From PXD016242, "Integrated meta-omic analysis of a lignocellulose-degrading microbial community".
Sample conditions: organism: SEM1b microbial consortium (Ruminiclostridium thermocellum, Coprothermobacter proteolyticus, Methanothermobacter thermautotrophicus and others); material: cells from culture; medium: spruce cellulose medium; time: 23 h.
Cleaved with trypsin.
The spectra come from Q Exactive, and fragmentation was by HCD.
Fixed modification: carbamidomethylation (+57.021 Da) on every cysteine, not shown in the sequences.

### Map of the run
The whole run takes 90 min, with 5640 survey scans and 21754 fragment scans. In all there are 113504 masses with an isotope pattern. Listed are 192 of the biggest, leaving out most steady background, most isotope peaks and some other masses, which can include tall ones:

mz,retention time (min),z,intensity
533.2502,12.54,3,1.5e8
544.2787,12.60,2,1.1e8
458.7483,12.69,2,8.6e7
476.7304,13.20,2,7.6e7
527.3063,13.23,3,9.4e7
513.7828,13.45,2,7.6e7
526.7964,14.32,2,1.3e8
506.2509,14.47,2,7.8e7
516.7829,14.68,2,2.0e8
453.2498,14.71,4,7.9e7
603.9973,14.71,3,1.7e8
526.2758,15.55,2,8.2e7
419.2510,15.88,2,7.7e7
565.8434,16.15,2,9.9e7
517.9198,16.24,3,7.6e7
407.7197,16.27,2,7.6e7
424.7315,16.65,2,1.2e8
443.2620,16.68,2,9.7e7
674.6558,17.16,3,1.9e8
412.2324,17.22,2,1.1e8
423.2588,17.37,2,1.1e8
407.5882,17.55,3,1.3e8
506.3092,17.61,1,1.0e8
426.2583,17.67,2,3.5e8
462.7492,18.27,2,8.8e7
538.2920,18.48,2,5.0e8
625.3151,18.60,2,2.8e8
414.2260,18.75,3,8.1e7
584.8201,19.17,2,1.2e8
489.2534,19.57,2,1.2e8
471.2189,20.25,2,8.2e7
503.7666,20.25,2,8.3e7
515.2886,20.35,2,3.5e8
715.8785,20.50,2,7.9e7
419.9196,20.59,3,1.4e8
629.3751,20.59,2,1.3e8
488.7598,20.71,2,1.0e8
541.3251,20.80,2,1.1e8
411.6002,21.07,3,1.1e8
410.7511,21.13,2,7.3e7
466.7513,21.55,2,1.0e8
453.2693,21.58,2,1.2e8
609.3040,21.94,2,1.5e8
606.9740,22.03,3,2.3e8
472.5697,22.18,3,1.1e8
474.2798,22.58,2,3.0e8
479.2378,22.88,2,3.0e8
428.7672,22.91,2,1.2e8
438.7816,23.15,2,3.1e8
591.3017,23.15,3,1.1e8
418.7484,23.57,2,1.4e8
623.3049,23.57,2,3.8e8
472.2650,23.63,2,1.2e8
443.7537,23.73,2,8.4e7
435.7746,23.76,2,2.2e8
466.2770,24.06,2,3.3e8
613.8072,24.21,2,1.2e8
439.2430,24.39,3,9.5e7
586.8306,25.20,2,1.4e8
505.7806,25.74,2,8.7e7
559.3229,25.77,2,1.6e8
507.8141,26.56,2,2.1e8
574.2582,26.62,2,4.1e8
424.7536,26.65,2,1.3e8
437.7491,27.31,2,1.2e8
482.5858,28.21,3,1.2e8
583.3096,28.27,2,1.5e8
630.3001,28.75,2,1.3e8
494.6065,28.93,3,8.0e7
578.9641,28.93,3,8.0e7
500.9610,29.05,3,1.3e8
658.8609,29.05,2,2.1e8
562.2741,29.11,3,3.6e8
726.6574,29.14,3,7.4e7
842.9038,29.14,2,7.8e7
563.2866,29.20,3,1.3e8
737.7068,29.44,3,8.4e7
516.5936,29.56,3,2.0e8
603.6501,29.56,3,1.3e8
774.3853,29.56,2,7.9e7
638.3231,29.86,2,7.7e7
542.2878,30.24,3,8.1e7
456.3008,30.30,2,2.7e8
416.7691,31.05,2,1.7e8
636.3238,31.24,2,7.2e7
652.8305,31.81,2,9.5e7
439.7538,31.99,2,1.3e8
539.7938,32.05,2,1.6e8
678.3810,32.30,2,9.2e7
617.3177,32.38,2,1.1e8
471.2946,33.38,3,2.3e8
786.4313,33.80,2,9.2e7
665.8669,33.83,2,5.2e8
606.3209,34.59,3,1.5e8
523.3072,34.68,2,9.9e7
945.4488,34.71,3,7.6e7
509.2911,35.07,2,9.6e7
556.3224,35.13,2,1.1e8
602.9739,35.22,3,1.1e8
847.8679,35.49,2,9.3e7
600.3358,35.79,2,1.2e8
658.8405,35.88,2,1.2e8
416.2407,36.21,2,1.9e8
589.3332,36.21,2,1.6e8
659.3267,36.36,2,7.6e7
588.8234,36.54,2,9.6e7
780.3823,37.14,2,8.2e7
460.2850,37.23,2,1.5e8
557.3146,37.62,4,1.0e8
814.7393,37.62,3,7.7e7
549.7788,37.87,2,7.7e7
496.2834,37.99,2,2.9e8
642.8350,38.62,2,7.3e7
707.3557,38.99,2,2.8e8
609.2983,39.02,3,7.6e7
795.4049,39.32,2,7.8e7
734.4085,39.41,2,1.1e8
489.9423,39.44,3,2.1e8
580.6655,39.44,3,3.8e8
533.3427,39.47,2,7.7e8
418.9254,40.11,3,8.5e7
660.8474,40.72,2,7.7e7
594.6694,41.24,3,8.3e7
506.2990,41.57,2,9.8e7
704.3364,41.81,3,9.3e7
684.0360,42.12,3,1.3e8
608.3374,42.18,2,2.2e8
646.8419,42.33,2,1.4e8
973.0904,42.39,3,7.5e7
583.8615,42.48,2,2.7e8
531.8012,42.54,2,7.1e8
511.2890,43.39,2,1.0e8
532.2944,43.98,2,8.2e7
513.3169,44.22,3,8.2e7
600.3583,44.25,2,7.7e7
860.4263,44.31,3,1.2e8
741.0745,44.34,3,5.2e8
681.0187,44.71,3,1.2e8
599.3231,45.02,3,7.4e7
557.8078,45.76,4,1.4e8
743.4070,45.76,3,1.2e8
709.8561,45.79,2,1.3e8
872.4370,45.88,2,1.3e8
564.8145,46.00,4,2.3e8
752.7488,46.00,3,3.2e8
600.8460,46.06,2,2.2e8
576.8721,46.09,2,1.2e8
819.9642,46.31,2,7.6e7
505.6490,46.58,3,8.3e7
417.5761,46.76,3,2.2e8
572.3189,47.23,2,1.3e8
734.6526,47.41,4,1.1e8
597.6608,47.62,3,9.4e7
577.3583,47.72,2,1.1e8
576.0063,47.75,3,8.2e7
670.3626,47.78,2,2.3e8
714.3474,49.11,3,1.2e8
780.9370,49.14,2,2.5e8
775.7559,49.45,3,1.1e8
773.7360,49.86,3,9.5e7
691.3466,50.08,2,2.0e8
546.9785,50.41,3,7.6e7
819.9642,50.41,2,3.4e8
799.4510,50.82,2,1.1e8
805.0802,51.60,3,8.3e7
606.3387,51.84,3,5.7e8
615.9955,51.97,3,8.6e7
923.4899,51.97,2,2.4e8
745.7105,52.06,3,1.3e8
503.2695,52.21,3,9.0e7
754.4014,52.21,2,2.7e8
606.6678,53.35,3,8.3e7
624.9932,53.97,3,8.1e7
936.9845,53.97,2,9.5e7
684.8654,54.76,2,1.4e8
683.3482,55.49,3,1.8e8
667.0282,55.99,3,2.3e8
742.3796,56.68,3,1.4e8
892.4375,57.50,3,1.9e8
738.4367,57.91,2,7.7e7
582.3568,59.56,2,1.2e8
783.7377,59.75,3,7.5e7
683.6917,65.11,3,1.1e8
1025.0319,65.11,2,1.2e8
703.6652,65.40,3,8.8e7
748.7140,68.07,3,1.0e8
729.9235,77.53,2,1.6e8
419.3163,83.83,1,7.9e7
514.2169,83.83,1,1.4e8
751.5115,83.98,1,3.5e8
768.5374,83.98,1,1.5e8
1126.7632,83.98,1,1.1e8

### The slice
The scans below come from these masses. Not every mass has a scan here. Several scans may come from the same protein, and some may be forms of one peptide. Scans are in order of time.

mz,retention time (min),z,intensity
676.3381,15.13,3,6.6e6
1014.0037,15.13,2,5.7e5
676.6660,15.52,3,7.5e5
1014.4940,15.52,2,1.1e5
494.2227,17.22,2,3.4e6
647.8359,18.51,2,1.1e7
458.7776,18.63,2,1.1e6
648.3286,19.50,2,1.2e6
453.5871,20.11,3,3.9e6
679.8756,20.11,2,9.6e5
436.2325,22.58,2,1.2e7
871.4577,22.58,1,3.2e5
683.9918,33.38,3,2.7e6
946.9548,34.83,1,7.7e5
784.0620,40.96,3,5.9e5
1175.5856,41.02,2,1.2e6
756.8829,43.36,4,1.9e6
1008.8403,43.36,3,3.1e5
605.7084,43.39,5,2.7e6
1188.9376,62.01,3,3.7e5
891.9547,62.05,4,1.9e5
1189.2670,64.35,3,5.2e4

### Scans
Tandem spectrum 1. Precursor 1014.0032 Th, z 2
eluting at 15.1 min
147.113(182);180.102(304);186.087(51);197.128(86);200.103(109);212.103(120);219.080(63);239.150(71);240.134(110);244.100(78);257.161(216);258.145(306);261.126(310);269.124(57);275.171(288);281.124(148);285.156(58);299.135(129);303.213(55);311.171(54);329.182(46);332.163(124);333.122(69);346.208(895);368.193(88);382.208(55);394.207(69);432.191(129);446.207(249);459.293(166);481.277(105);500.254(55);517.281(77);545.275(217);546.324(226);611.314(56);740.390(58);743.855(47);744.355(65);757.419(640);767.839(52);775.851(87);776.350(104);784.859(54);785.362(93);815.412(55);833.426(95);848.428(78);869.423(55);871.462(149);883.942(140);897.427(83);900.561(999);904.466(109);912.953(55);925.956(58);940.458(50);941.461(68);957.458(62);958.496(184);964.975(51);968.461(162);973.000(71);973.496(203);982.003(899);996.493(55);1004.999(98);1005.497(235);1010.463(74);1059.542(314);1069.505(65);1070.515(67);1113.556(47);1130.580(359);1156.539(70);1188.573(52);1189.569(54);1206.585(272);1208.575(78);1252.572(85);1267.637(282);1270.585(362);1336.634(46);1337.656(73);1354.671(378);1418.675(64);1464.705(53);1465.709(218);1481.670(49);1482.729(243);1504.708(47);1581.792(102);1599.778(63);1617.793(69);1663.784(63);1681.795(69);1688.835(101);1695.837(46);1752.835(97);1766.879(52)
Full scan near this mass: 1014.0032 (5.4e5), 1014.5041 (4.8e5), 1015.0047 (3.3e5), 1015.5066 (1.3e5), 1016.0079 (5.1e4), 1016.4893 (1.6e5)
Candidates:
#1 IM[Oxidation]ANVQSHATSNPNSIAQK (0.99)
Protein: Aminotransferase (Cthe_0755, A3DDG1, Acetivibrio thermocellus)
Peak identities: 982.003: precursor-CH4SO++, 346.208: y3, 757.419: y7, 1354.671: y13, 1270.585: b12, 1130.580: y11, 1059.542: y10, 261.126: b2, 258.145: y2-NH3, 275.171: y2, 1267.637: y12, 1206.585: b12-CH4SO, 446.207: b4, 1482.729: y14, 1005.497: precursor-NH3++, 546.324: y5, 1465.709: y14-NH3, 545.275: b5, 257.161: y2-H2O, 958.496: y9, 147.113: y1, 459.293: y4, 968.461: b9, 871.462: y8, 281.124: int(SNP-H2O), 883.942: y17++, 432.191: int(M[Oxidation]ANV), 299.135: int(SNP), 332.163: b3, 212.103: int(NP), 200.103: int(AQ), 904.466: b9-CH4SO, 481.277: b5-CH4SO, 776.350: b15-NH3++, 1581.792: y15, 1688.835: b17-CH4SO, 1004.999: precursor-H2O++, 1752.835: b17, 833.426: b8-CH4SO, 785.362: b15++ isotope, 775.851: b15-H2O++, 197.128: b2-CH4SO, 1252.572: b12-H2O, 897.427: b8, 848.428: y16++, 517.281: a5, 1156.539: b11, 1681.795: b16, 1617.793: b16-CH4SO, 333.122: int(M[Oxidation]AN), 941.461: y9-NH3, 1070.515: b10 isotope, 1069.505: b10, 1663.784: b16-H2O, 219.080: int(M[Oxidation]A), 957.458: y18++, 285.156: int(ANV), 740.390: y7-NH3, 611.314: int(PNSIAQ), 382.208: b4-CH4SO, 784.859: b15++, 1464.705: y14-H2O, 1766.879: y17, 186.087: int(AN), 1481.670: b14, 1504.708: b15-CH4SO, 1113.556: y11-NH3, 1695.837: y16, 329.182: y3-NH3

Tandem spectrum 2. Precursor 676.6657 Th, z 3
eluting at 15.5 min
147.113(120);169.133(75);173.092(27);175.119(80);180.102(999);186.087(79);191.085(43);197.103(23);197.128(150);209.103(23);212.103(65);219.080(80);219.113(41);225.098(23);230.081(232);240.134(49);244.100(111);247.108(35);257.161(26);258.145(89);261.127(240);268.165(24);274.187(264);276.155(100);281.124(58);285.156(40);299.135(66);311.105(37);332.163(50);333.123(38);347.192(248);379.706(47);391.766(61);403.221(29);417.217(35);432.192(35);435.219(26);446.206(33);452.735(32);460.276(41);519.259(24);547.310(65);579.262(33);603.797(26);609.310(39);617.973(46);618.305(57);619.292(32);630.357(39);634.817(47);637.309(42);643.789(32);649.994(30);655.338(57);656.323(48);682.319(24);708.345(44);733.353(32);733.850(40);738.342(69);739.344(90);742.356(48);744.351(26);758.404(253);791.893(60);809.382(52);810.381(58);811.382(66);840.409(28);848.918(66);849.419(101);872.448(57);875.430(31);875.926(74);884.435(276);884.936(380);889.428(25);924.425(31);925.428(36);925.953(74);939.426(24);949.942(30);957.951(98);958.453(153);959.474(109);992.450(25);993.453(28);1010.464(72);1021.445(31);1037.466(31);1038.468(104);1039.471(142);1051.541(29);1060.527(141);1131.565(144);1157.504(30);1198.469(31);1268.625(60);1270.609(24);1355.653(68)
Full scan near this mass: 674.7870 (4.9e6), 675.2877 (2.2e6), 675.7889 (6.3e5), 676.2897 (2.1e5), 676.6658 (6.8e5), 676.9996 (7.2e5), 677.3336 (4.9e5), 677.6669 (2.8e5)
Relative to scan 1, the neutral mass is about 0.98 Da heavier. The peaks in common include scan 1's b2, b3, b4 and y1. Moved by the same mass: scan 1's y2 to 276.155, y3 to 347.192, y4 to 460.276, y5 to 547.310, y7 to 758.404.
Candidates:
#1 IM[Oxidation]ANVQSHATSNPNSIAQ[Deamidated]K (0.99)
Protein: Aminotransferase (Cthe_0755, A3DDG1, Acetivibrio thermocellus)
Peak identities: 884.936: y17++ isotope, 884.435: y17++, 758.404: y7, 347.192: y3, 261.127: b2, 958.453: y18++ isotope, 197.128: b2-CH4SO, 1131.565: y11, 1060.527: y10, 147.113: y1, 959.474: y9, 849.419: y16++ isotope, 276.155: y2, 957.951: y18++, 258.145: y2-H2O, 925.953: y18-CH4SO++, 875.926: y17-NH3++, 1355.653: y13, 299.135: int(SNP), 848.918: y16++, 547.310: y5, 1268.625: y12, 791.893: y15++, 281.124: int(SNP-H2O), 872.448: y8, 332.163: b3, 742.356: y14++, 379.706: y7++, 634.817: y12++, 460.276: y4, 285.156: int(ANV), 733.850: y14-NH3++, 333.123: int(M[Oxidation]AN), 432.192: int(M[Oxidation]ANV), 446.206: b4, 733.353: y14-H2O++, 875.430: y17-H2O++, 840.409: y16-NH3++, 268.165: b3-CH4SO

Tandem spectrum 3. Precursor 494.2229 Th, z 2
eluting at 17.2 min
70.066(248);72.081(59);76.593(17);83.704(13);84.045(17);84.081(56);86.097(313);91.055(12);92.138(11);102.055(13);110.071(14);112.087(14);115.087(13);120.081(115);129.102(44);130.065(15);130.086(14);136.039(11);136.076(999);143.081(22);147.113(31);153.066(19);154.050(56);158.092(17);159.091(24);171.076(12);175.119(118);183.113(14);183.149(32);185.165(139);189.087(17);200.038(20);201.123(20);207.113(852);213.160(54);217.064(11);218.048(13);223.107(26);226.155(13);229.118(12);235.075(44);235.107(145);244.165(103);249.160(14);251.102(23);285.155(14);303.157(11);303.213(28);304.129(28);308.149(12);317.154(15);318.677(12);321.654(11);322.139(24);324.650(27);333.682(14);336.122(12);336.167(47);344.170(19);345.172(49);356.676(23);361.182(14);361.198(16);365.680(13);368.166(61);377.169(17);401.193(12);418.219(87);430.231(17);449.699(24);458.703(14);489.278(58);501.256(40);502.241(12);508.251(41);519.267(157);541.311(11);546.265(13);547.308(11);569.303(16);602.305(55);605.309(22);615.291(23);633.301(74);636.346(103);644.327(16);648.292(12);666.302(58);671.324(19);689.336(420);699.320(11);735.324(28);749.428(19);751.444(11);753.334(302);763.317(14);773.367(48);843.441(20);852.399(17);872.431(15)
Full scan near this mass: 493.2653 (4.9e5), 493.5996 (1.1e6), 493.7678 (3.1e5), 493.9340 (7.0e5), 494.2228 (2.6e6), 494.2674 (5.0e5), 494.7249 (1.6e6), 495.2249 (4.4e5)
Candidates:
#1 SYAM[Oxidation]TGWR (0.99)
Protein: Aminotransferase (Cthe_0755, A3DDG1, Acetivibrio thermocellus)
Peak identities: 136.076: Y immonium, 519.267: y4, 175.119: y1, 418.219: y3, 666.302: y5, 602.305: y5-CH4SO, 501.256: y4-H2O, 304.129: b3-H2O, 324.650: y5-H2O++, 223.107: a2, 322.139: b3, 159.091: W immonium, 251.102: b2, 344.170: y2-NH3, 158.092: y1-NH3, 361.198: y2, 112.087: R-NH3 immonium, 401.193: y3-NH3, 502.241: y4-NH3, 648.292: y5-H2O

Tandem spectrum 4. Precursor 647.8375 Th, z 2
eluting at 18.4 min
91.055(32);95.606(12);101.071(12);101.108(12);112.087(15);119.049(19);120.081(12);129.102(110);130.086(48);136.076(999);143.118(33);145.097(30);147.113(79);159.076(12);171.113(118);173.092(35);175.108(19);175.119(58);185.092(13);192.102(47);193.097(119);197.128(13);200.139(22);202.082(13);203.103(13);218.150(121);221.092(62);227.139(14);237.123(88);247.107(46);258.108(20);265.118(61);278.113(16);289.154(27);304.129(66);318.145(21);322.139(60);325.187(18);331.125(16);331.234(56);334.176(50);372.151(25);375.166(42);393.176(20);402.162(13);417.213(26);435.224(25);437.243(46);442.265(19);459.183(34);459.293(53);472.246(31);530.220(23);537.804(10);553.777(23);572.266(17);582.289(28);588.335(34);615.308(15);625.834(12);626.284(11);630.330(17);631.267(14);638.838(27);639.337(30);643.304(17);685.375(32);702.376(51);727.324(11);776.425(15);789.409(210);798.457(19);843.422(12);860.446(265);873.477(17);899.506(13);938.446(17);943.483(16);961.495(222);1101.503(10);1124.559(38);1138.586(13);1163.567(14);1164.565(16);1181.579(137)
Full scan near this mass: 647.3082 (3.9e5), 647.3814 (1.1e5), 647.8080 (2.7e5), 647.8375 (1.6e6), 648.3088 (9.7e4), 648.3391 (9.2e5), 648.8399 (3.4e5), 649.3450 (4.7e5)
Candidates:
#1 IGYTASNEQIAK (0.99)
Protein: Aminotransferase (Cthe_0755, A3DDG1, Acetivibrio thermocellus)
Peak identities: 136.076: Y immonium, 860.446: y8, 961.495: y9, 789.409: y7, 1181.579: y11, 218.150: y2, 193.097: int(GY-CO), 171.113: b2, 129.102: y1-H2O, 237.123: int(YT-CO), 147.113: y1, 304.129: int(GYT-H2O), 221.092: int(GY), 265.118: int(YT), 322.139: int(GYT), 331.234: y3, 459.293: y4, 702.376: y6, 334.176: b3, 130.086: y1-NH3, 247.107: int(YT-H2O), 1124.559: y10, 173.092: int(TA), 459.183: int(SNEQ), 588.335: y5, 143.118: a2, 472.246: y9-H2O++, 145.097: int(TA-CO), 582.289: y11-H2O++, 417.213: b4-H2O, 435.224: b4, 372.151: int(NEQ), 553.777: y10-H2O++, 200.139: y2-H2O, 393.176: int(GYTA), 258.108: int(EQ), 442.265: y4-NH3, 331.125: int(SNE), 943.483: y9-H2O, 1164.565: y11-H2O isotope, 1163.567: y11-H2O, 202.082: int(SN), 402.162: int(ASNE), 843.422: y8-NH3, 101.071: Q immonium, 159.076: int(AS), 101.108: K immonium

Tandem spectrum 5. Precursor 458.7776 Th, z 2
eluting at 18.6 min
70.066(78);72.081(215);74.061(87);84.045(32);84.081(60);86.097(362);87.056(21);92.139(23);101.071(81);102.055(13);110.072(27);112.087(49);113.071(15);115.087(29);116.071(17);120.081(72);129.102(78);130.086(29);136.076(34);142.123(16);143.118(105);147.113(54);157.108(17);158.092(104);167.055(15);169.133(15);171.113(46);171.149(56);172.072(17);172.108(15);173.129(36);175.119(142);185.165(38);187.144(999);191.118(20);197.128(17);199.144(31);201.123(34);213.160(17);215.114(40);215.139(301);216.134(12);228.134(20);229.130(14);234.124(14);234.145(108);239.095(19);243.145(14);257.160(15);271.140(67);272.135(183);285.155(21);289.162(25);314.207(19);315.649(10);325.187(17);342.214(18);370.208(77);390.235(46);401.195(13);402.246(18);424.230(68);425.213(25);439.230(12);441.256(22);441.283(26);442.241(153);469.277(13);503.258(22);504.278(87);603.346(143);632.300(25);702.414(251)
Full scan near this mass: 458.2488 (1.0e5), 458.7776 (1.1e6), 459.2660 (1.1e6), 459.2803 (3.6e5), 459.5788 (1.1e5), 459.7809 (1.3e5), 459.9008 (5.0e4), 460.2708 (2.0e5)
Candidates:
#1 TIVVNGVSK (0.99)
Protein: Aminotransferase (Cthe_0755, A3DDG1, Acetivibrio thermocellus)
Peak identities: 187.144: a2, 86.097: L/I immonium, 215.139: b2, 702.414: y7, 72.081: V immonium, 603.346: y6, 234.145: y2, 74.061: a1, 504.278: y5, 129.102: y1-H2O, 370.208: int(VVNG), 271.140: int(VNG), 84.081: K-NH3 immonium, 171.149: int(VV-CO), 147.113: y1, 390.235: y4, 185.165: int(IV-CO), 199.144: int(VV), 130.086: y1-NH3, 87.056: N immonium, 314.207: b3, 197.128: b2-H2O, 172.072: int(NG), 213.160: int(IV), 216.134: y2-H2O

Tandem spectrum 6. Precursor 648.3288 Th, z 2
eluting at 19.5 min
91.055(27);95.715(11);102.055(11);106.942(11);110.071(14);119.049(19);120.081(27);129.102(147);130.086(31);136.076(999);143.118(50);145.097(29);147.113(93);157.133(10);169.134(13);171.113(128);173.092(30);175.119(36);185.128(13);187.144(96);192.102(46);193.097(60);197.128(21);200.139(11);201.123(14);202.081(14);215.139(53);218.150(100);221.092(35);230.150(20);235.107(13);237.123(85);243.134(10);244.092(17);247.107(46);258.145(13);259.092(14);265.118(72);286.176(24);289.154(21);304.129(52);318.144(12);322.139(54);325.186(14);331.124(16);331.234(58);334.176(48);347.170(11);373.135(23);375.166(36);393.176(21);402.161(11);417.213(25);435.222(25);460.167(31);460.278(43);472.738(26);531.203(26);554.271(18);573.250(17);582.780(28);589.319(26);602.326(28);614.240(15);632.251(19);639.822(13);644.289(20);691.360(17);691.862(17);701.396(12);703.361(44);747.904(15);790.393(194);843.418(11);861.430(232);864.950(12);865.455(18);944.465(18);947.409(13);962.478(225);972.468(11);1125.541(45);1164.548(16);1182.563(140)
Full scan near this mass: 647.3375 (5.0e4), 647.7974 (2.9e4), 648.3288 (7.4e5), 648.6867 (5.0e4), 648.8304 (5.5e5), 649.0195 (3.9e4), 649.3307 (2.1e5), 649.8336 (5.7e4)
Against scan 4, this peptide measures about 0.98 Da heavier. Shared peaks include scan 4's b2, b3, b4, y1, y2 and y3. Moved by the same mass: that scan's y4 to 460.278, y5 to 589.319, y6 to 703.361, y7 to 790.393, y8 to 861.430.
Candidates:
#1 IGYTASNEQ[Deamidated]IAK (0.99)
Protein: Aminotransferase (Cthe_0755, A3DDG1, Acetivibrio thermocellus)
Peak identities: 136.076: Y immonium, 861.430: y8, 962.478: y9, 790.393: y7, 129.102: y1-H2O, 1182.563: y11, 171.113: b2, 218.150: y2, 147.113: y1, 237.123: int(YT-CO), 265.118: int(YT), 193.097: int(GY-CO), 331.234: y3, 322.139: int(GYT), 215.139: int(Q[Deamidated]I-CO), 304.129: int(GYT-H2O), 143.118: a2, 334.176: b3, 247.107: int(YT-H2O), 1125.541: y10, 703.361: y6, 460.278: y4, 221.092: int(GY), 460.167: int(SNEQ[Deamidated]), 130.086: y1-NH3, 173.092: int(TA), 145.097: int(TA-CO), 582.780: y11-H2O++, 589.319: y5, 472.738: y9-H2O++, 417.213: b4-H2O, 435.222: b4, 373.135: int(NEQ[Deamidated]), 393.176: int(GYTA), 944.465: y9-H2O, 554.271: y10-H2O++, 244.092: int(NE), 1164.548: y11-H2O, 331.124: int(SNE), 202.081: int(SN), 259.092: int(EQ[Deamidated]), 201.123: y2-NH3, 185.128: int(IA), 947.409: b9-H2O, 200.139: y2-H2O, 102.055: E immonium, 402.161: int(ASNE), 843.418: y8-H2O, 157.133: int(IA-CO), 243.134: int(Q[Deamidated]I)

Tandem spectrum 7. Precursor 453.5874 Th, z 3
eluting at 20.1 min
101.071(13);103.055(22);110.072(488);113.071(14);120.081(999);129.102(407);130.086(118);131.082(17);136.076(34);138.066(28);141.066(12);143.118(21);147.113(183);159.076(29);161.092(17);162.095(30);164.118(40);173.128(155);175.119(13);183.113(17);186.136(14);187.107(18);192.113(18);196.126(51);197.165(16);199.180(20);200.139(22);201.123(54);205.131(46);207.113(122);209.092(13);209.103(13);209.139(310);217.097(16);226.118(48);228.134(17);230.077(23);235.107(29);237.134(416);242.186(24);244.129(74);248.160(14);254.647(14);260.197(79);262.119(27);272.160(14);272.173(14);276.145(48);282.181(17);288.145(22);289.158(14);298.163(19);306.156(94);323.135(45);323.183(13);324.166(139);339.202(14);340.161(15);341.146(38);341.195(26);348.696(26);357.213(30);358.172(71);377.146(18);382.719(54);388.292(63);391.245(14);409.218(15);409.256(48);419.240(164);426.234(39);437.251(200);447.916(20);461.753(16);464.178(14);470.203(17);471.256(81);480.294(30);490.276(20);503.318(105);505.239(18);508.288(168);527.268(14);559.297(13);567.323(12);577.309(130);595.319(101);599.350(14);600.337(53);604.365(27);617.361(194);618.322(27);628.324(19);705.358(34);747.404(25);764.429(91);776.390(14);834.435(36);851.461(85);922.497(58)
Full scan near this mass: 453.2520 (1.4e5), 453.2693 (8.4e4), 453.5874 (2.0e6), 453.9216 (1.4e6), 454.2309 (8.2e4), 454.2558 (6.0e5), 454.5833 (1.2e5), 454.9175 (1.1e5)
Candidates:
#1 HVSIASFNDKIK (0.99)
Protein: Aminotransferase (Cthe_0755, A3DDG1, Acetivibrio thermocellus)
Peak identities: 120.081: F immonium, 110.072: H immonium, 237.134: b2, 129.102: y1-H2O, 209.139: a2, 437.251: b4, 617.361: y5, 147.113: y1, 508.288: b5, 419.240: b4-H2O, 173.128: int(SI-CO), 324.166: b3, 577.309: b6-H2O, 207.113: int(SF-CO), 130.086: y1-NH3, 503.318: y4, 595.319: b6, 306.156: b3-H2O, 764.429: y6, 851.461: y7, 471.256: int(NDKI), 260.197: y2, 244.129: int(DK), 358.172: int(NDK), 388.292: y3, 922.497: y8, 382.719: y6++, 201.123: int(SI), 600.337: y5-NH3, 409.256: a4, 426.234: y7++, 834.435: y7-NH3, 480.294: a5, 357.213: int(DKI), 235.107: int(SF), 159.076: int(AS), 262.119: int(FN), 747.404: y6-NH3, 242.186: y2-H2O, 230.077: int(ND), 490.276: b5-H2O, 298.163: b6++, 505.239: int(FNDK), 377.146: int(FND), 187.107: int(VS), 183.113: int(SI-H2O), 131.082: int(AS-CO), 461.753: y8++, 217.097: int(SF-H2O), 186.136: y3-NH3++, 599.350: y5-H2O, 289.158: b6-H2O++, 254.647: b5++, 464.178: int(SFND), 272.160: int(SIA), 567.323: a6, 141.066: int(AS-H2O)

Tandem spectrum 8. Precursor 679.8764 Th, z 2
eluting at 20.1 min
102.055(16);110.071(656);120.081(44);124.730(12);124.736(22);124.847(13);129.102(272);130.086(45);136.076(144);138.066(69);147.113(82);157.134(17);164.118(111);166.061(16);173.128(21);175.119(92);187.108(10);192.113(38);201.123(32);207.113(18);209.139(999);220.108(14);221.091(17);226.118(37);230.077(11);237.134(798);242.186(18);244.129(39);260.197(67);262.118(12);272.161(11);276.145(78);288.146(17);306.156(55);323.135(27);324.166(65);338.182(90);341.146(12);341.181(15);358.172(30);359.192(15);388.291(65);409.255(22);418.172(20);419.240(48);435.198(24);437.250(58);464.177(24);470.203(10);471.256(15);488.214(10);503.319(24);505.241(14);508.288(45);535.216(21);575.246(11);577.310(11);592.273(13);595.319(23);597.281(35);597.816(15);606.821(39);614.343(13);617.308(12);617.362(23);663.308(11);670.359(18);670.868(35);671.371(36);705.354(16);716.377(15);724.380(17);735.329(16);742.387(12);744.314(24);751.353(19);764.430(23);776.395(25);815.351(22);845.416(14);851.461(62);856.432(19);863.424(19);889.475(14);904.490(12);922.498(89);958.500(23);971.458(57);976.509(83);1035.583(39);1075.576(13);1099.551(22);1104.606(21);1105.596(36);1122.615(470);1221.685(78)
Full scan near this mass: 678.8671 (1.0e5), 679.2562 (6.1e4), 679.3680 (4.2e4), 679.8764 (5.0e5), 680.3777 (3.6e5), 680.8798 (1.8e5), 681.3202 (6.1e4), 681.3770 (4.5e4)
Same neutral mass as scan 7, at another charge and at about the same time. Recurring here: scan 7's y1, y2, y3, y4, y5, y6, y7 and y8.
Candidates:
#1 HVSIASFNDKIK (0.99)
Protein: Aminotransferase (Cthe_0755, A3DDG1, Acetivibrio thermocellus)
Peak identities: 209.139: a2, 237.134: b2, 110.071: H immonium, 1122.615: y10, 129.102: y1-H2O, 922.498: y8, 147.113: y1, 1221.685: y11, 260.197: y2, 324.166: b3, 388.291: y3, 851.461: y7, 437.250: b4, 971.458: b9, 306.156: b3-H2O, 419.240: b4-H2O, 130.086: y1-NH3, 508.288: b5, 120.081: F immonium, 1035.583: y9, 244.129: int(DK), 606.821: b11++, 1105.596: y10-NH3, 671.371: precursor-H2O++ isotope, 670.868: precursor-H2O++, 201.123: int(SI), 358.172: int(NDK), 503.319: y4, 464.177: int(SFND), 764.430: y6, 595.319: b6, 617.362: y5, 1099.551: b10, 409.255: a4, 173.128: int(SI-CO), 1104.606: y10-H2O, 856.432: b8, 242.186: y2-H2O, 724.380: b7-H2O, 359.192: int(SIAS), 597.816: b11-H2O++, 471.256: int(NDKI), 505.241: int(FNDK), 904.490: y8-H2O, 262.118: int(FN), 742.387: b7, 272.161: int(SIA), 577.310: b6-H2O, 230.077: int(ND), 187.108: int(VS)

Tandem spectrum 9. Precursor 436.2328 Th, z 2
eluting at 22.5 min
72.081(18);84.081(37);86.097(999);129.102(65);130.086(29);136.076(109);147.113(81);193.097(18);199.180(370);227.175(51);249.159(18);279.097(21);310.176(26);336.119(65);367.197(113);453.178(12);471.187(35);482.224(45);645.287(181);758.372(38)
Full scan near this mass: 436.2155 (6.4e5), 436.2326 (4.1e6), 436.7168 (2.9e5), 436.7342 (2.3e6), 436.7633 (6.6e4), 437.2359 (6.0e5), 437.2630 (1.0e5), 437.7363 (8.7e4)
Candidates:
#1 LIYDGYK (0.99)
Protein: Aminotransferase (Cthe_0755, A3DDG1, Acetivibrio thermocellus)
Peak identities: 86.097: L/I immonium, 199.180: a2, 645.287: y5, 367.197: y3, 136.076: Y immonium, 147.113: y1, 129.102: y1-H2O, 336.119: int(YDG), 227.175: b2, 482.224: y4, 758.372: y6, 84.081: K-NH3 immonium, 130.086: y1-NH3, 310.176: y2, 279.097: int(YD)

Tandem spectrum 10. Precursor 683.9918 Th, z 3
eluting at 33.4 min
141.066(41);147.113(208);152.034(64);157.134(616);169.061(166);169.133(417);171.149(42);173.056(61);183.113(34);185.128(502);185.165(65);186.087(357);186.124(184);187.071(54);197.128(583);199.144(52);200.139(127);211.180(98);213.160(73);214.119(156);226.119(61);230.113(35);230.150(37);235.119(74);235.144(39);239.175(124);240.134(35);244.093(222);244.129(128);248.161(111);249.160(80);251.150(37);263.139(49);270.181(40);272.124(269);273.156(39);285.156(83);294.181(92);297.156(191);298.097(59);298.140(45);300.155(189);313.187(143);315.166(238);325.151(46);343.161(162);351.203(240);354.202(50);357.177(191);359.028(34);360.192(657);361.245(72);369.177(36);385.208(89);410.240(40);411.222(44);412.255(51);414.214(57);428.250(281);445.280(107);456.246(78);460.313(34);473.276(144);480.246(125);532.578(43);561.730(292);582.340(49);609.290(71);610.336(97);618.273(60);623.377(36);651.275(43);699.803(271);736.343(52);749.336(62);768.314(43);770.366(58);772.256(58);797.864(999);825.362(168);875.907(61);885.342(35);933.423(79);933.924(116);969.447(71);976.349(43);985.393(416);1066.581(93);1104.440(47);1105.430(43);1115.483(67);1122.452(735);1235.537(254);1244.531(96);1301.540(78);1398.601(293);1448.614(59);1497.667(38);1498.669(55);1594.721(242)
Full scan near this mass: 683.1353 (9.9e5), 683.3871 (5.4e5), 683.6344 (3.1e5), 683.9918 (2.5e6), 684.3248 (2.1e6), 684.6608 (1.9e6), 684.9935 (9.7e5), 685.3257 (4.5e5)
Candidates:
#1 LADGVPVYIHCSEEEGFK (0.99)
Protein: Aminotransferase (Cthe_0755, A3DDG1, Acetivibrio thermocellus)
Peak identities: 797.864: y13++, 1122.452: y9, 360.192: int(PVY), 157.134: a2, 197.128: int(VP), 185.128: b2, 169.133: int(VP-CO), 985.393: y8, 1398.601: y11, 561.730: y9++, 428.250: a5, 699.803: y11++, 272.124: int(DGV), 1235.537: y10, 1594.721: y13, 351.203: y3, 244.093: int(ADG), 147.113: y1, 357.177: b4, 300.155: b3, 825.362: y7, 343.161: int(ADGV), 473.276: int(PVYI), 480.246: y4, 933.924: y16++ isotope, 610.336: int(PVYIH), 294.181: y2, 933.423: y16++, 456.246: b5, 609.290: y5, 749.336: y12++, 875.907: y15++, 173.056: int(DG), 618.273: y10++, 298.097: int(HC), 770.366: int(PVYIHC), 414.214: int(YIH), 1498.669: y12 isotope, 187.071: int(AD), 263.139: int(VY), 1104.440: y9-H2O, 1105.430: y9-NH3, 235.144: int(VY-CO), 1497.667: y12, 251.150: int(IH), 369.177: int(DGVP)
Probably co-isolated: GQVLAKPGTITPHTKFEAEVYVLTK/4 at m/z 682.63, with 186.087: b2, 248.161: y2, 285.156: b3, 361.245: y3, 460.313: y4, 623.377: y5

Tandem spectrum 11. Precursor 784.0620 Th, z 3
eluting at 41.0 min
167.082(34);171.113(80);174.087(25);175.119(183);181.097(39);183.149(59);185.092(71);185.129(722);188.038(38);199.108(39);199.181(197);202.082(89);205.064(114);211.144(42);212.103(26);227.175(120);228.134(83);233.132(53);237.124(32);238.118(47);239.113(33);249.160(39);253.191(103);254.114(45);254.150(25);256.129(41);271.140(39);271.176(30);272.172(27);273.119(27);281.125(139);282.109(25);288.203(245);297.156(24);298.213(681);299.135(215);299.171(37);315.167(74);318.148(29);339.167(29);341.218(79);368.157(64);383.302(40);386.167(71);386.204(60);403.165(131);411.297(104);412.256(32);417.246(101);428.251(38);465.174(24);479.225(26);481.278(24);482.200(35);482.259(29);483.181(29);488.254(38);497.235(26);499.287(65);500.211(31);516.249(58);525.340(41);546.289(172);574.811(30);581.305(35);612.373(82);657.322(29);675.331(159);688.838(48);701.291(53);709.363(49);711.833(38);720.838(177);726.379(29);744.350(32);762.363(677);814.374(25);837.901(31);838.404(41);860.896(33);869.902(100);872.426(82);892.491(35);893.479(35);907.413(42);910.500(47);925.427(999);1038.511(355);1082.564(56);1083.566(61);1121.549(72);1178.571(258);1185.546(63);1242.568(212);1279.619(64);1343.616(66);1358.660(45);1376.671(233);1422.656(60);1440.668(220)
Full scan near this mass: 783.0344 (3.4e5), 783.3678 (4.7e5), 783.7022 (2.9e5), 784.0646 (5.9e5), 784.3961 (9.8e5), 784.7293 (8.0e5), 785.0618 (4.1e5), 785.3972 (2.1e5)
Candidates:
#1 AIIINSPSNPTGM[Oxidation]IYSEEELR (0.99)
Protein: Aminotransferase (Cthe_0755, A3DDG1, Acetivibrio thermocellus)
Peak identities: 925.427: y7, 185.129: b2, 298.213: b3, 762.363: y6, 1038.511: y8, 1178.571: y10-CH4SO, 288.203: y2, 1376.671: y12-CH4SO, 1440.668: y12, 299.135: int(NSP), 1242.568: y10, 199.181: int(II-CO), 175.119: y1, 720.838: y12++, 546.289: y4, 675.331: y5, 281.125: int(NSP-H2O), 403.165: int(PTGM[Oxidation]), 227.175: int(II), 205.064: int(GM[Oxidation]), 411.297: b4, 417.246: y3, 869.902: y15++, 202.082: int(NS), 228.134: int(IN), 612.373: b6, 171.113: int(PT-CO), 341.218: int(IIN), 315.167: int(INS), 1121.549: y9-CH4SO, 185.092: int(SP), 386.167: int(NSPS), 1343.616: y11, 1279.619: y11-CH4SO, 1185.546: y9, 1422.656: y12-H2O, 516.249: int(PTGM[Oxidation]I), 688.838: y12-CH4SO++, 910.500: b9, 238.118: int(PTG-H2O), 907.413: y7-H2O, 256.129: int(PTG), 838.404: y15-CH4SO++ isotope, 525.340: b5, 383.302: a4, 199.108: int(PT), 181.097: int(PT-H2O), 428.251: int(IINS), 711.833: y12-H2O++, 892.491: b9-H2O, 893.479: b9-NH3, 167.082: int(SP-H2O), 860.896: y15-H2O++, 744.350: y6-H2O, 837.901: y15-CH4SO++, 271.176: y2-NH3, 657.322: y5-H2O, 318.148: int(GM[Oxidation]I), 497.235: int(PSNPT), 212.103: int(NP), 174.087: int(NS-CO), 297.156: int(INS-H2O)

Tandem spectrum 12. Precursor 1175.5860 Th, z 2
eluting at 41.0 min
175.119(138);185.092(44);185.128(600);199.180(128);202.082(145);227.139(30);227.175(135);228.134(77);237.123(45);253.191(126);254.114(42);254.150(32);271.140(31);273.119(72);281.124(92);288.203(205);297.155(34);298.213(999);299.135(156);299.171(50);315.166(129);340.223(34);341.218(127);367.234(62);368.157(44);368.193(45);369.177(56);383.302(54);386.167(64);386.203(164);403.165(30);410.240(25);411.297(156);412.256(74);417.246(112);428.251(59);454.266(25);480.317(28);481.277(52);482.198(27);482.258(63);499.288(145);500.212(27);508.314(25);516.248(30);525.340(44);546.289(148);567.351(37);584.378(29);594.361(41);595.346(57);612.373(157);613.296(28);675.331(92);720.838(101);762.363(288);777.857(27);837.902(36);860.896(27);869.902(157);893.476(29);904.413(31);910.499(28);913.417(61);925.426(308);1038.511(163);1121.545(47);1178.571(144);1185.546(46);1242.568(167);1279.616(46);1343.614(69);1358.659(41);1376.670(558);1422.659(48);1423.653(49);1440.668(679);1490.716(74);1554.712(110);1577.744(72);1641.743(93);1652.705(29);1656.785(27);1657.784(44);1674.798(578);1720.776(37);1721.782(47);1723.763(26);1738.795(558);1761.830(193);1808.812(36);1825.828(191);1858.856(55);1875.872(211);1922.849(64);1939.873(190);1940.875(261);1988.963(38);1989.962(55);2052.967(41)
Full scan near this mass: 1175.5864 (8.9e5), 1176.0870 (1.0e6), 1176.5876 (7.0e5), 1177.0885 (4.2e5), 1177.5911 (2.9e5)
The same neutral mass as scan 11, at another charge and at about the same time. Shared peaks include that scan's y7, y8, y9, y10, y11, y12, y12++ and y15++.
Candidates:
#1 AIIINSPSNPTGM[Oxidation]IYSEEELR (0.99)
Protein: Aminotransferase (Cthe_0755, A3DDG1, Acetivibrio thermocellus)
Peak identities: 298.213: b3, 1440.668: y12, 185.128: b2, 1674.798: y15-CH4SO, 1376.670: y12-CH4SO, 1738.795: y15, 925.426: y7, 762.363: y6, 1940.875: y17 isotope, 1875.872: y17-CH4SO, 288.203: y2, 1761.830: y16-CH4SO, 1825.828: y16, 1939.873: y17, 1242.568: y10, 1038.511: y8, 612.373: b6, 869.902: y15++, 299.135: int(NSP), 411.297: b4, 546.289: y4, 202.082: int(NS), 1178.571: y10-CH4SO, 175.119: y1, 227.175: int(II), 315.166: int(INS), 199.180: int(II-CO), 341.218: int(IIN), 417.246: y3, 1554.712: y13, 720.838: y12++, 1641.743: y14, 675.331: y5, 281.124: int(NSP-H2O), 228.134: int(IN), 1490.716: y13-CH4SO, 1577.744: y14-CH4SO, 1343.614: y11, 386.167: int(NSPS), 1922.849: y17-NH3, 913.417: y16++, 428.251: int(IINS), 595.346: b6-NH3, 1989.962: y18-CH4SO isotope, 383.302: a4, 1423.653: y12-NH3, 1422.659: y12-H2O, 1121.545: y9-CH4SO, 1721.782: y15-NH3, 1279.616: y11-CH4SO, 1185.546: y9, 185.092: int(SP), 525.340: b5, 594.361: b6-H2O, 2052.967: y18, 1988.963: y18-CH4SO, 1720.776: y15-H2O, 1808.812: y16-NH3, 837.902: y15-CH4SO++, 297.155: int(INS-H2O), 904.413: y16-H2O++, 516.248: int(PTGM[Oxidation]I), 403.165: int(PTGM[Oxidation]), 893.476: b9-NH3, 584.378: a6, 910.499: b9, 777.857: y13++, 860.896: y15-H2O++, 508.314: b5-NH3

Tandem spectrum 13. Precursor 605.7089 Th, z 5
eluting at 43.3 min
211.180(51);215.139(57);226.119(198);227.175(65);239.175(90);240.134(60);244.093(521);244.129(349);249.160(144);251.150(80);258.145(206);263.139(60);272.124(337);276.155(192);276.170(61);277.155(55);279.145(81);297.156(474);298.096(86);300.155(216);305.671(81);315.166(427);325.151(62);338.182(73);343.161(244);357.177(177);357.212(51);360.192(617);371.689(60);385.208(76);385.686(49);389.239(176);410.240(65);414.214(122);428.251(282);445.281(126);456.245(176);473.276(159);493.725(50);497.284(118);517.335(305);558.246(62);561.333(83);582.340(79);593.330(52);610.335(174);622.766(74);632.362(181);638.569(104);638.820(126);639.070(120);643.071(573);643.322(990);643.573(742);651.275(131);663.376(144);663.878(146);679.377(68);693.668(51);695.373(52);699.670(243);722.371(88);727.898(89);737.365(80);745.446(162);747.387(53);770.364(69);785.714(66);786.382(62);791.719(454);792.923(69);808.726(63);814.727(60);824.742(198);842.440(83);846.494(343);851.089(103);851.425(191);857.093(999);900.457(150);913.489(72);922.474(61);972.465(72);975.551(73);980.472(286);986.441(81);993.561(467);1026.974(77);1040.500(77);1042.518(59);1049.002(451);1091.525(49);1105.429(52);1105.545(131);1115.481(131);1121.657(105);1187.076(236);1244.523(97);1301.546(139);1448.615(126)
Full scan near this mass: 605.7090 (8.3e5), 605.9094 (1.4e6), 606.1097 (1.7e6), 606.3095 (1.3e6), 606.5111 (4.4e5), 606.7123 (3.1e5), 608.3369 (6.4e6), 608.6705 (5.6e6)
Against scan 10, this peptide measures about 974.55 Da heavier. Recurring here: scan 10's b3, b4 and b5. Shifted by that mass, divided by the ion's charge: that scan's y1 to 1121.657 (y9 here), y9++ to 1049.002 (y17++ here), y10++ to 1105.545 (y18++ here), y11++ to 1187.076 (y19++ here).
Candidates:
#1 LADGVPVYIHCSEEEGFKFTIDKLEK (0.99)
Protein: Aminotransferase (Cthe_0755, A3DDG1, Acetivibrio thermocellus)
Peak identities: 857.093: y21+++, 360.192: int(PVY), 244.093: int(ADG), 993.561: y8, 791.719: y19+++, 1049.002: y17++, 846.494: y7, 272.124: int(DGV), 517.335: y4, 980.472: y16++, 428.251: a5, 343.161: int(ADGV), 699.670: y17+++, 1187.076: y19++, 300.155: b3, 258.145: y2-H2O, 824.742: y20+++, 276.155: y2, 632.362: y5, 357.177: b4, 389.239: y3, 456.245: b5, 610.335: int(PVYIH), 745.446: y6, 473.276: int(PVYI), 900.457: y15++, 663.878: y11++ isotope, 663.376: y11++, 1105.545: y18++, 414.214: int(YIH), 497.284: y8++, 1121.657: y9, 727.898: y12++, 561.333: y9++, 737.365: y18+++, 975.551: y8-H2O, 770.364: int(PVYIHC), 357.212: int(IDK)

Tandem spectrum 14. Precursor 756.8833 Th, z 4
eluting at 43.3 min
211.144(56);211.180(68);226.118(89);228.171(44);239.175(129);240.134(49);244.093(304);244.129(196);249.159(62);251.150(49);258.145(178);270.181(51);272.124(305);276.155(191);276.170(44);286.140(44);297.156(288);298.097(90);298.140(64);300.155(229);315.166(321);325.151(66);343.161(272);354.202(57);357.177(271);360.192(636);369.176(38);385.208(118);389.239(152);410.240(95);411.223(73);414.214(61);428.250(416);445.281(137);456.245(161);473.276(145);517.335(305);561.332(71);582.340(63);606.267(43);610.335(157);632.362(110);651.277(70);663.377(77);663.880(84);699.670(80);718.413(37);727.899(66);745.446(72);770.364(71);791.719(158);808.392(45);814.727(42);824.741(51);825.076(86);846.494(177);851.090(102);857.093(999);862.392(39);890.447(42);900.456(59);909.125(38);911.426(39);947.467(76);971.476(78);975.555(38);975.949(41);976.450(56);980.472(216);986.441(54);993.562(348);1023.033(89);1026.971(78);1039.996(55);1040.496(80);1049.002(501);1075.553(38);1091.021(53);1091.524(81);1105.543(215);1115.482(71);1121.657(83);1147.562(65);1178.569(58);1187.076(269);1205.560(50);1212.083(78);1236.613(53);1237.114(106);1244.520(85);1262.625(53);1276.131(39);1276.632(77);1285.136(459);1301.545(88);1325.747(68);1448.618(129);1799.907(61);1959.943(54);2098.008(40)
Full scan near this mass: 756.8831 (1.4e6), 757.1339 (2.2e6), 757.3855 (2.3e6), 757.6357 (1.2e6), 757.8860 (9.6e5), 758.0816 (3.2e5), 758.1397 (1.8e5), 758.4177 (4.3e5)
Same neutral mass as scan 13, in a different charge state and at about the same time. The peaks in common include scan 13's y16++, y17++, y17+++, y18++, y19++, y19+++, y20+++ and y21+++.
Candidates:
#1 LADGVPVYIHCSEEEGFKFTIDKLEK (0.99)
Protein: Aminotransferase (Cthe_0755, A3DDG1, Acetivibrio thermocellus)
Peak identities: 857.093: y21+++, 360.192: int(PVY), 1049.002: y17++, 1285.136: y21++, 428.250: a5, 993.562: y8, 272.124: int(DGV), 517.335: y4, 244.093: int(ADG), 343.161: int(ADGV), 357.177: b4, 1187.076: y19++, 300.155: b3, 980.472: y16++, 1105.543: y18++, 244.129: int(DK), 276.155: y2, 258.145: y2-H2O, 846.494: y7, 456.245: b5, 791.719: y19+++, 610.335: int(PVYIH), 389.239: y3, 473.276: int(PVYI), 632.362: y5, 1237.114: y20++ isotope, 298.097: int(HC), 825.076: y20+++ isotope, 663.880: y11++ isotope, 1121.657: y9, 699.670: y17+++, 1040.496: y17-NH3++, 971.476: y16-H2O++, 663.377: y11++, 1276.632: y21-NH3++, 947.467: y24+++, 745.446: y6, 770.364: int(PVYIHC), 561.332: y9++, 1325.747: y11, 727.899: y12++, 1799.907: y15, 414.214: int(YIH), 900.456: y15++, 1178.569: y19-NH3++, 1039.996: y17-H2O++, 1959.943: y16, 1236.613: y20++, 824.741: y20+++, 251.150: int(IH), 276.170: int(FK), 1276.131: y21-H2O++, 369.176: int(DGVP), 975.555: y8-H2O, 909.125: y23+++

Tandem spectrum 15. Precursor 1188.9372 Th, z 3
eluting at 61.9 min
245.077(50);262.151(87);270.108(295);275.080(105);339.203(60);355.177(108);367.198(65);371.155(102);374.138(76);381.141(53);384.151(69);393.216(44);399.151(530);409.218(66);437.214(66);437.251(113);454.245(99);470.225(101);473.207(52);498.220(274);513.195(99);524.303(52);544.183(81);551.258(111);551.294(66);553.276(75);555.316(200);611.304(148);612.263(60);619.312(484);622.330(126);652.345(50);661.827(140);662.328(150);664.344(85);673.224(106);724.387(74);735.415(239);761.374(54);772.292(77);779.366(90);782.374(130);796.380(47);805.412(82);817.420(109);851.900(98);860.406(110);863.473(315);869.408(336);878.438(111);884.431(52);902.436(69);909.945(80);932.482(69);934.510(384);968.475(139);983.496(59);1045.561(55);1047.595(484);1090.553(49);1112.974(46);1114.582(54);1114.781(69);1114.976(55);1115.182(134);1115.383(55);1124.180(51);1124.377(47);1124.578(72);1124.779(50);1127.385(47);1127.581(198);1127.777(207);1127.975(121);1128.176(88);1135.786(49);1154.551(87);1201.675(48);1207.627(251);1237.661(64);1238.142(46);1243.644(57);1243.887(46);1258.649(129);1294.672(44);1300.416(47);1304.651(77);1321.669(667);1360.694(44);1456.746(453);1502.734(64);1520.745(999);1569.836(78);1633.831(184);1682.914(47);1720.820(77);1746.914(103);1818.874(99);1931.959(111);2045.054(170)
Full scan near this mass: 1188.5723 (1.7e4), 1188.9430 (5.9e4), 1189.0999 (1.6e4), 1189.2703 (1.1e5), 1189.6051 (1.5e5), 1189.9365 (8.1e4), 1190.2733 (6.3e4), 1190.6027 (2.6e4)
Candidates:
#1 HSLVNALQAICNPGDEVIIPTPAWVSYPEM[Oxidation]VK (0.99)
Protein: Aminotransferase (Cthe_0755, A3DDG1, Acetivibrio thermocellus)
Peak identities: 1520.745: y13, 1321.669: b12, 399.151: int(PGDE), 1047.595: b10, 619.312: y5, 1456.746: y13-CH4SO, 934.510: b9, 869.408: y7, 863.473: b8, 270.108: int(PGD), 498.220: int(PGDEV), 1207.627: b11, 735.415: b7, 555.316: y5-CH4SO, 1633.831: y14, 2045.054: b19, 662.328: y11++ isotope, 611.304: int(PGDEVI), 661.827: y11++, 968.475: y8, 782.374: y6, 1258.649: y11-CH4SO, 622.330: b6, 437.251: b4, 1931.959: b18, 860.406: b16++, 817.420: y14++, 355.177: int(PAW), 275.080: int(CN), 1746.914: y15, 1818.874: b17, 454.245: int(PAWV), 851.900: b16-NH3++, 1154.551: y9, 805.412: y7-CH4SO, 909.945: b17++, 1569.836: y14-CH4SO, 1304.651: b12-NH3, 374.138: int(PEM[Oxidation]), 553.276: int(PTPAW), 384.151: int(NPGD), 551.294: b5, 367.198: int(PTPA), 1502.734: y13-H2O, 473.207: int(PEM[Oxidation]V), 524.303: b10++, 245.077: int(DE), 652.345: int(PTPAWV), 1090.553: y9-CH4SO, 1682.914: y15-CH4SO, 393.216: y3

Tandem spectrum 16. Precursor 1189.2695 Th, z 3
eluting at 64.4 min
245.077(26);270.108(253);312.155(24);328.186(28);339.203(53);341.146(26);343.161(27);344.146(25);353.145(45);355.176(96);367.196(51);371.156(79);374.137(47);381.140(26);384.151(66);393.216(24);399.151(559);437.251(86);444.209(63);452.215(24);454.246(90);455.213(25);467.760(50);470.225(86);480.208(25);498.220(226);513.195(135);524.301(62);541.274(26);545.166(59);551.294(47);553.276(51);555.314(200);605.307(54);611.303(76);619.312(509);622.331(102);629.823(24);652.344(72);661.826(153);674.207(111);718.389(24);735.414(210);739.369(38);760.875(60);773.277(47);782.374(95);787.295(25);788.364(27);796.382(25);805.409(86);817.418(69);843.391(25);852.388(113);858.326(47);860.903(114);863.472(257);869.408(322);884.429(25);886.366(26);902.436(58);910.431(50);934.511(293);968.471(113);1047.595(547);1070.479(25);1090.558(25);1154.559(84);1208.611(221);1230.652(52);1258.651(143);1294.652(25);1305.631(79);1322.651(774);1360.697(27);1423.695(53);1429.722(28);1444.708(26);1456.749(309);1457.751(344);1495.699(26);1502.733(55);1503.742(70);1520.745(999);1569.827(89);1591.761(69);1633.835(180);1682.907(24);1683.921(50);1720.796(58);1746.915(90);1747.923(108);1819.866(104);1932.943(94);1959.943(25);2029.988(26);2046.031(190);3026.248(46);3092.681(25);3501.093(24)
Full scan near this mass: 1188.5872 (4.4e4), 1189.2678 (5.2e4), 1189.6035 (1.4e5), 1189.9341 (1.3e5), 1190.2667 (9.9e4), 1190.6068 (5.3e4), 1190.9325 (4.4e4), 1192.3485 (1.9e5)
Relative to scan 15, this peptide measures about 1.00 Da heavier. The peaks in common include that scan's y6, y7, y8, y9, y13, y14, y14++ and y15. Moved by the same mass, divided by the ion's charge: scan 15's b12 to 1322.651, b16++ to 860.903, b17 to 1819.866, b17++ to 910.431, b18 to 1932.943.
Candidates:
#1 HSLVNALQAICN[Deamidated]PGDEVIIPTPAWVSYPEM[Oxidation]VK (0.95)
Protein: Aminotransferase (Cthe_0755, A3DDG1, Acetivibrio thermocellus)
Peak identities: 1520.745: y13, 1322.651: b12, 399.151: int(PGDE), 1047.595: b10, 619.312: y5, 1457.751: y13-CH4SO isotope, 869.408: y7, 1456.749: y13-CH4SO, 934.511: b9, 863.472: b8, 270.108: int(N[Deamidated]PG), 498.220: int(PGDEV), 735.414: b7, 555.314: y5-CH4SO, 2046.031: b19, 1633.835: y14, 661.826: b12++, 1258.651: y11-CH4SO, 860.903: b16++, 852.388: y7-NH3, 968.471: y8, 1747.923: y15 isotope, 1819.866: b17, 622.331: b6, 355.176: int(PAW), 782.374: y6, 1932.943: b18, 454.246: int(PAWV), 1746.915: y15, 1569.827: y14-CH4SO, 805.409: y7-CH4SO, 437.251: b4, 1154.559: y9, 1305.631: b12-NH3, 611.303: int(PGDEVI), 652.344: int(PTPAWV), 1503.742: y13-H2O isotope, 1591.761: b15, 817.418: y14++, 524.301: b10++, 760.875: y13++, 1720.796: b16, 1502.733: y13-H2O, 605.307: b6-NH3, 1423.695: y12, 553.276: int(PTPAW), 367.196: int(PTPA), 910.431: b17++, 467.760: b9++, 374.137: int(PEM[Oxidation]), 551.294: b5, 541.274: int(PAWVS), 245.077: int(DE), 1090.558: y9-CH4SO, 1294.652: a12, 344.146: int(DEV), 796.382: b15++, 718.389: b7-NH3, 393.216: y3, 1682.907: y15-CH4SO

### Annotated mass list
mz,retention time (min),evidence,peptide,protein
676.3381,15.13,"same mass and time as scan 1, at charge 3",IM[Oxidation]ANVQSHATSNPNSIAQK,Aminotransferase (A3DDG1)
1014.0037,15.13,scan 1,IM[Oxidation]ANVQSHATSNPNSIAQK,Aminotransferase (A3DDG1)
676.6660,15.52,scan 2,IM[Oxidation]ANVQSHATSNPNSIAQ[Deamidated]K,Aminotransferase (A3DDG1)
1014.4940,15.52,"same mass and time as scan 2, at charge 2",IM[Oxidation]ANVQSHATSNPNSIAQ[Deamidated]K,Aminotransferase (A3DDG1)
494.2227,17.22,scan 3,SYAM[Oxidation]TGWR,Aminotransferase (A3DDG1)
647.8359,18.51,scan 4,IGYTASNEQIAK,Aminotransferase (A3DDG1)
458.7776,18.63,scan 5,TIVVNGVSK,Aminotransferase (A3DDG1)
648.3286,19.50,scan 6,IGYTASNEQ[Deamidated]IAK,Aminotransferase (A3DDG1)
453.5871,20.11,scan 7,HVSIASFNDKIK,Aminotransferase (A3DDG1)
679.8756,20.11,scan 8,HVSIASFNDKIK,Aminotransferase (A3DDG1)
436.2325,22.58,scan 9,LIYDGYK,Aminotransferase (A3DDG1)
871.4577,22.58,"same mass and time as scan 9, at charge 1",LIYDGYK,Aminotransferase (A3DDG1)
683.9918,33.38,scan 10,LADGVPVYIHCSEEEGFK,Aminotransferase (A3DDG1)
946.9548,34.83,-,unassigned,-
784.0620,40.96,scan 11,AIIINSPSNPTGM[Oxidation]IYSEEELR,Aminotransferase (A3DDG1)
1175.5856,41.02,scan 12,AIIINSPSNPTGM[Oxidation]IYSEEELR,Aminotransferase (A3DDG1)
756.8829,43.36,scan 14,LADGVPVYIHCSEEEGFKFTIDKLEK,Aminotransferase (A3DDG1)
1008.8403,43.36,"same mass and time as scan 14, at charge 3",LADGVPVYIHCSEEEGFKFTIDKLEK,Aminotransferase (A3DDG1)
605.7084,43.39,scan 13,LADGVPVYIHCSEEEGFKFTIDKLEK,Aminotransferase (A3DDG1)
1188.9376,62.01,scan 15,HSLVNALQAICNPGDEVIIPTPAWVSYPEM[Oxidation]VK,Aminotransferase (A3DDG1)
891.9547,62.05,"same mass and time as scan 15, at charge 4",HSLVNALQAICNPGDEVIIPTPAWVSYPEM[Oxidation]VK,Aminotransferase (A3DDG1)
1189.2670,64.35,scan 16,HSLVNALQAICN[Deamidated]PGDEVIIPTPAWVSYPEM[Oxidation]VK,Aminotransferase (A3DDG1)

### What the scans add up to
- Scans 1, 2, 3, 4, 5, 6, 7, 8, 9, 10, 11, 12, 13, 14, 15 and 16: 10 peptides of Aminotransferase (Cthe_0755, A3DDG1, Acetivibrio thermocellus). These scans cover residues 101-158, 166-186, 208-226 and 229-276 of its 395 residues.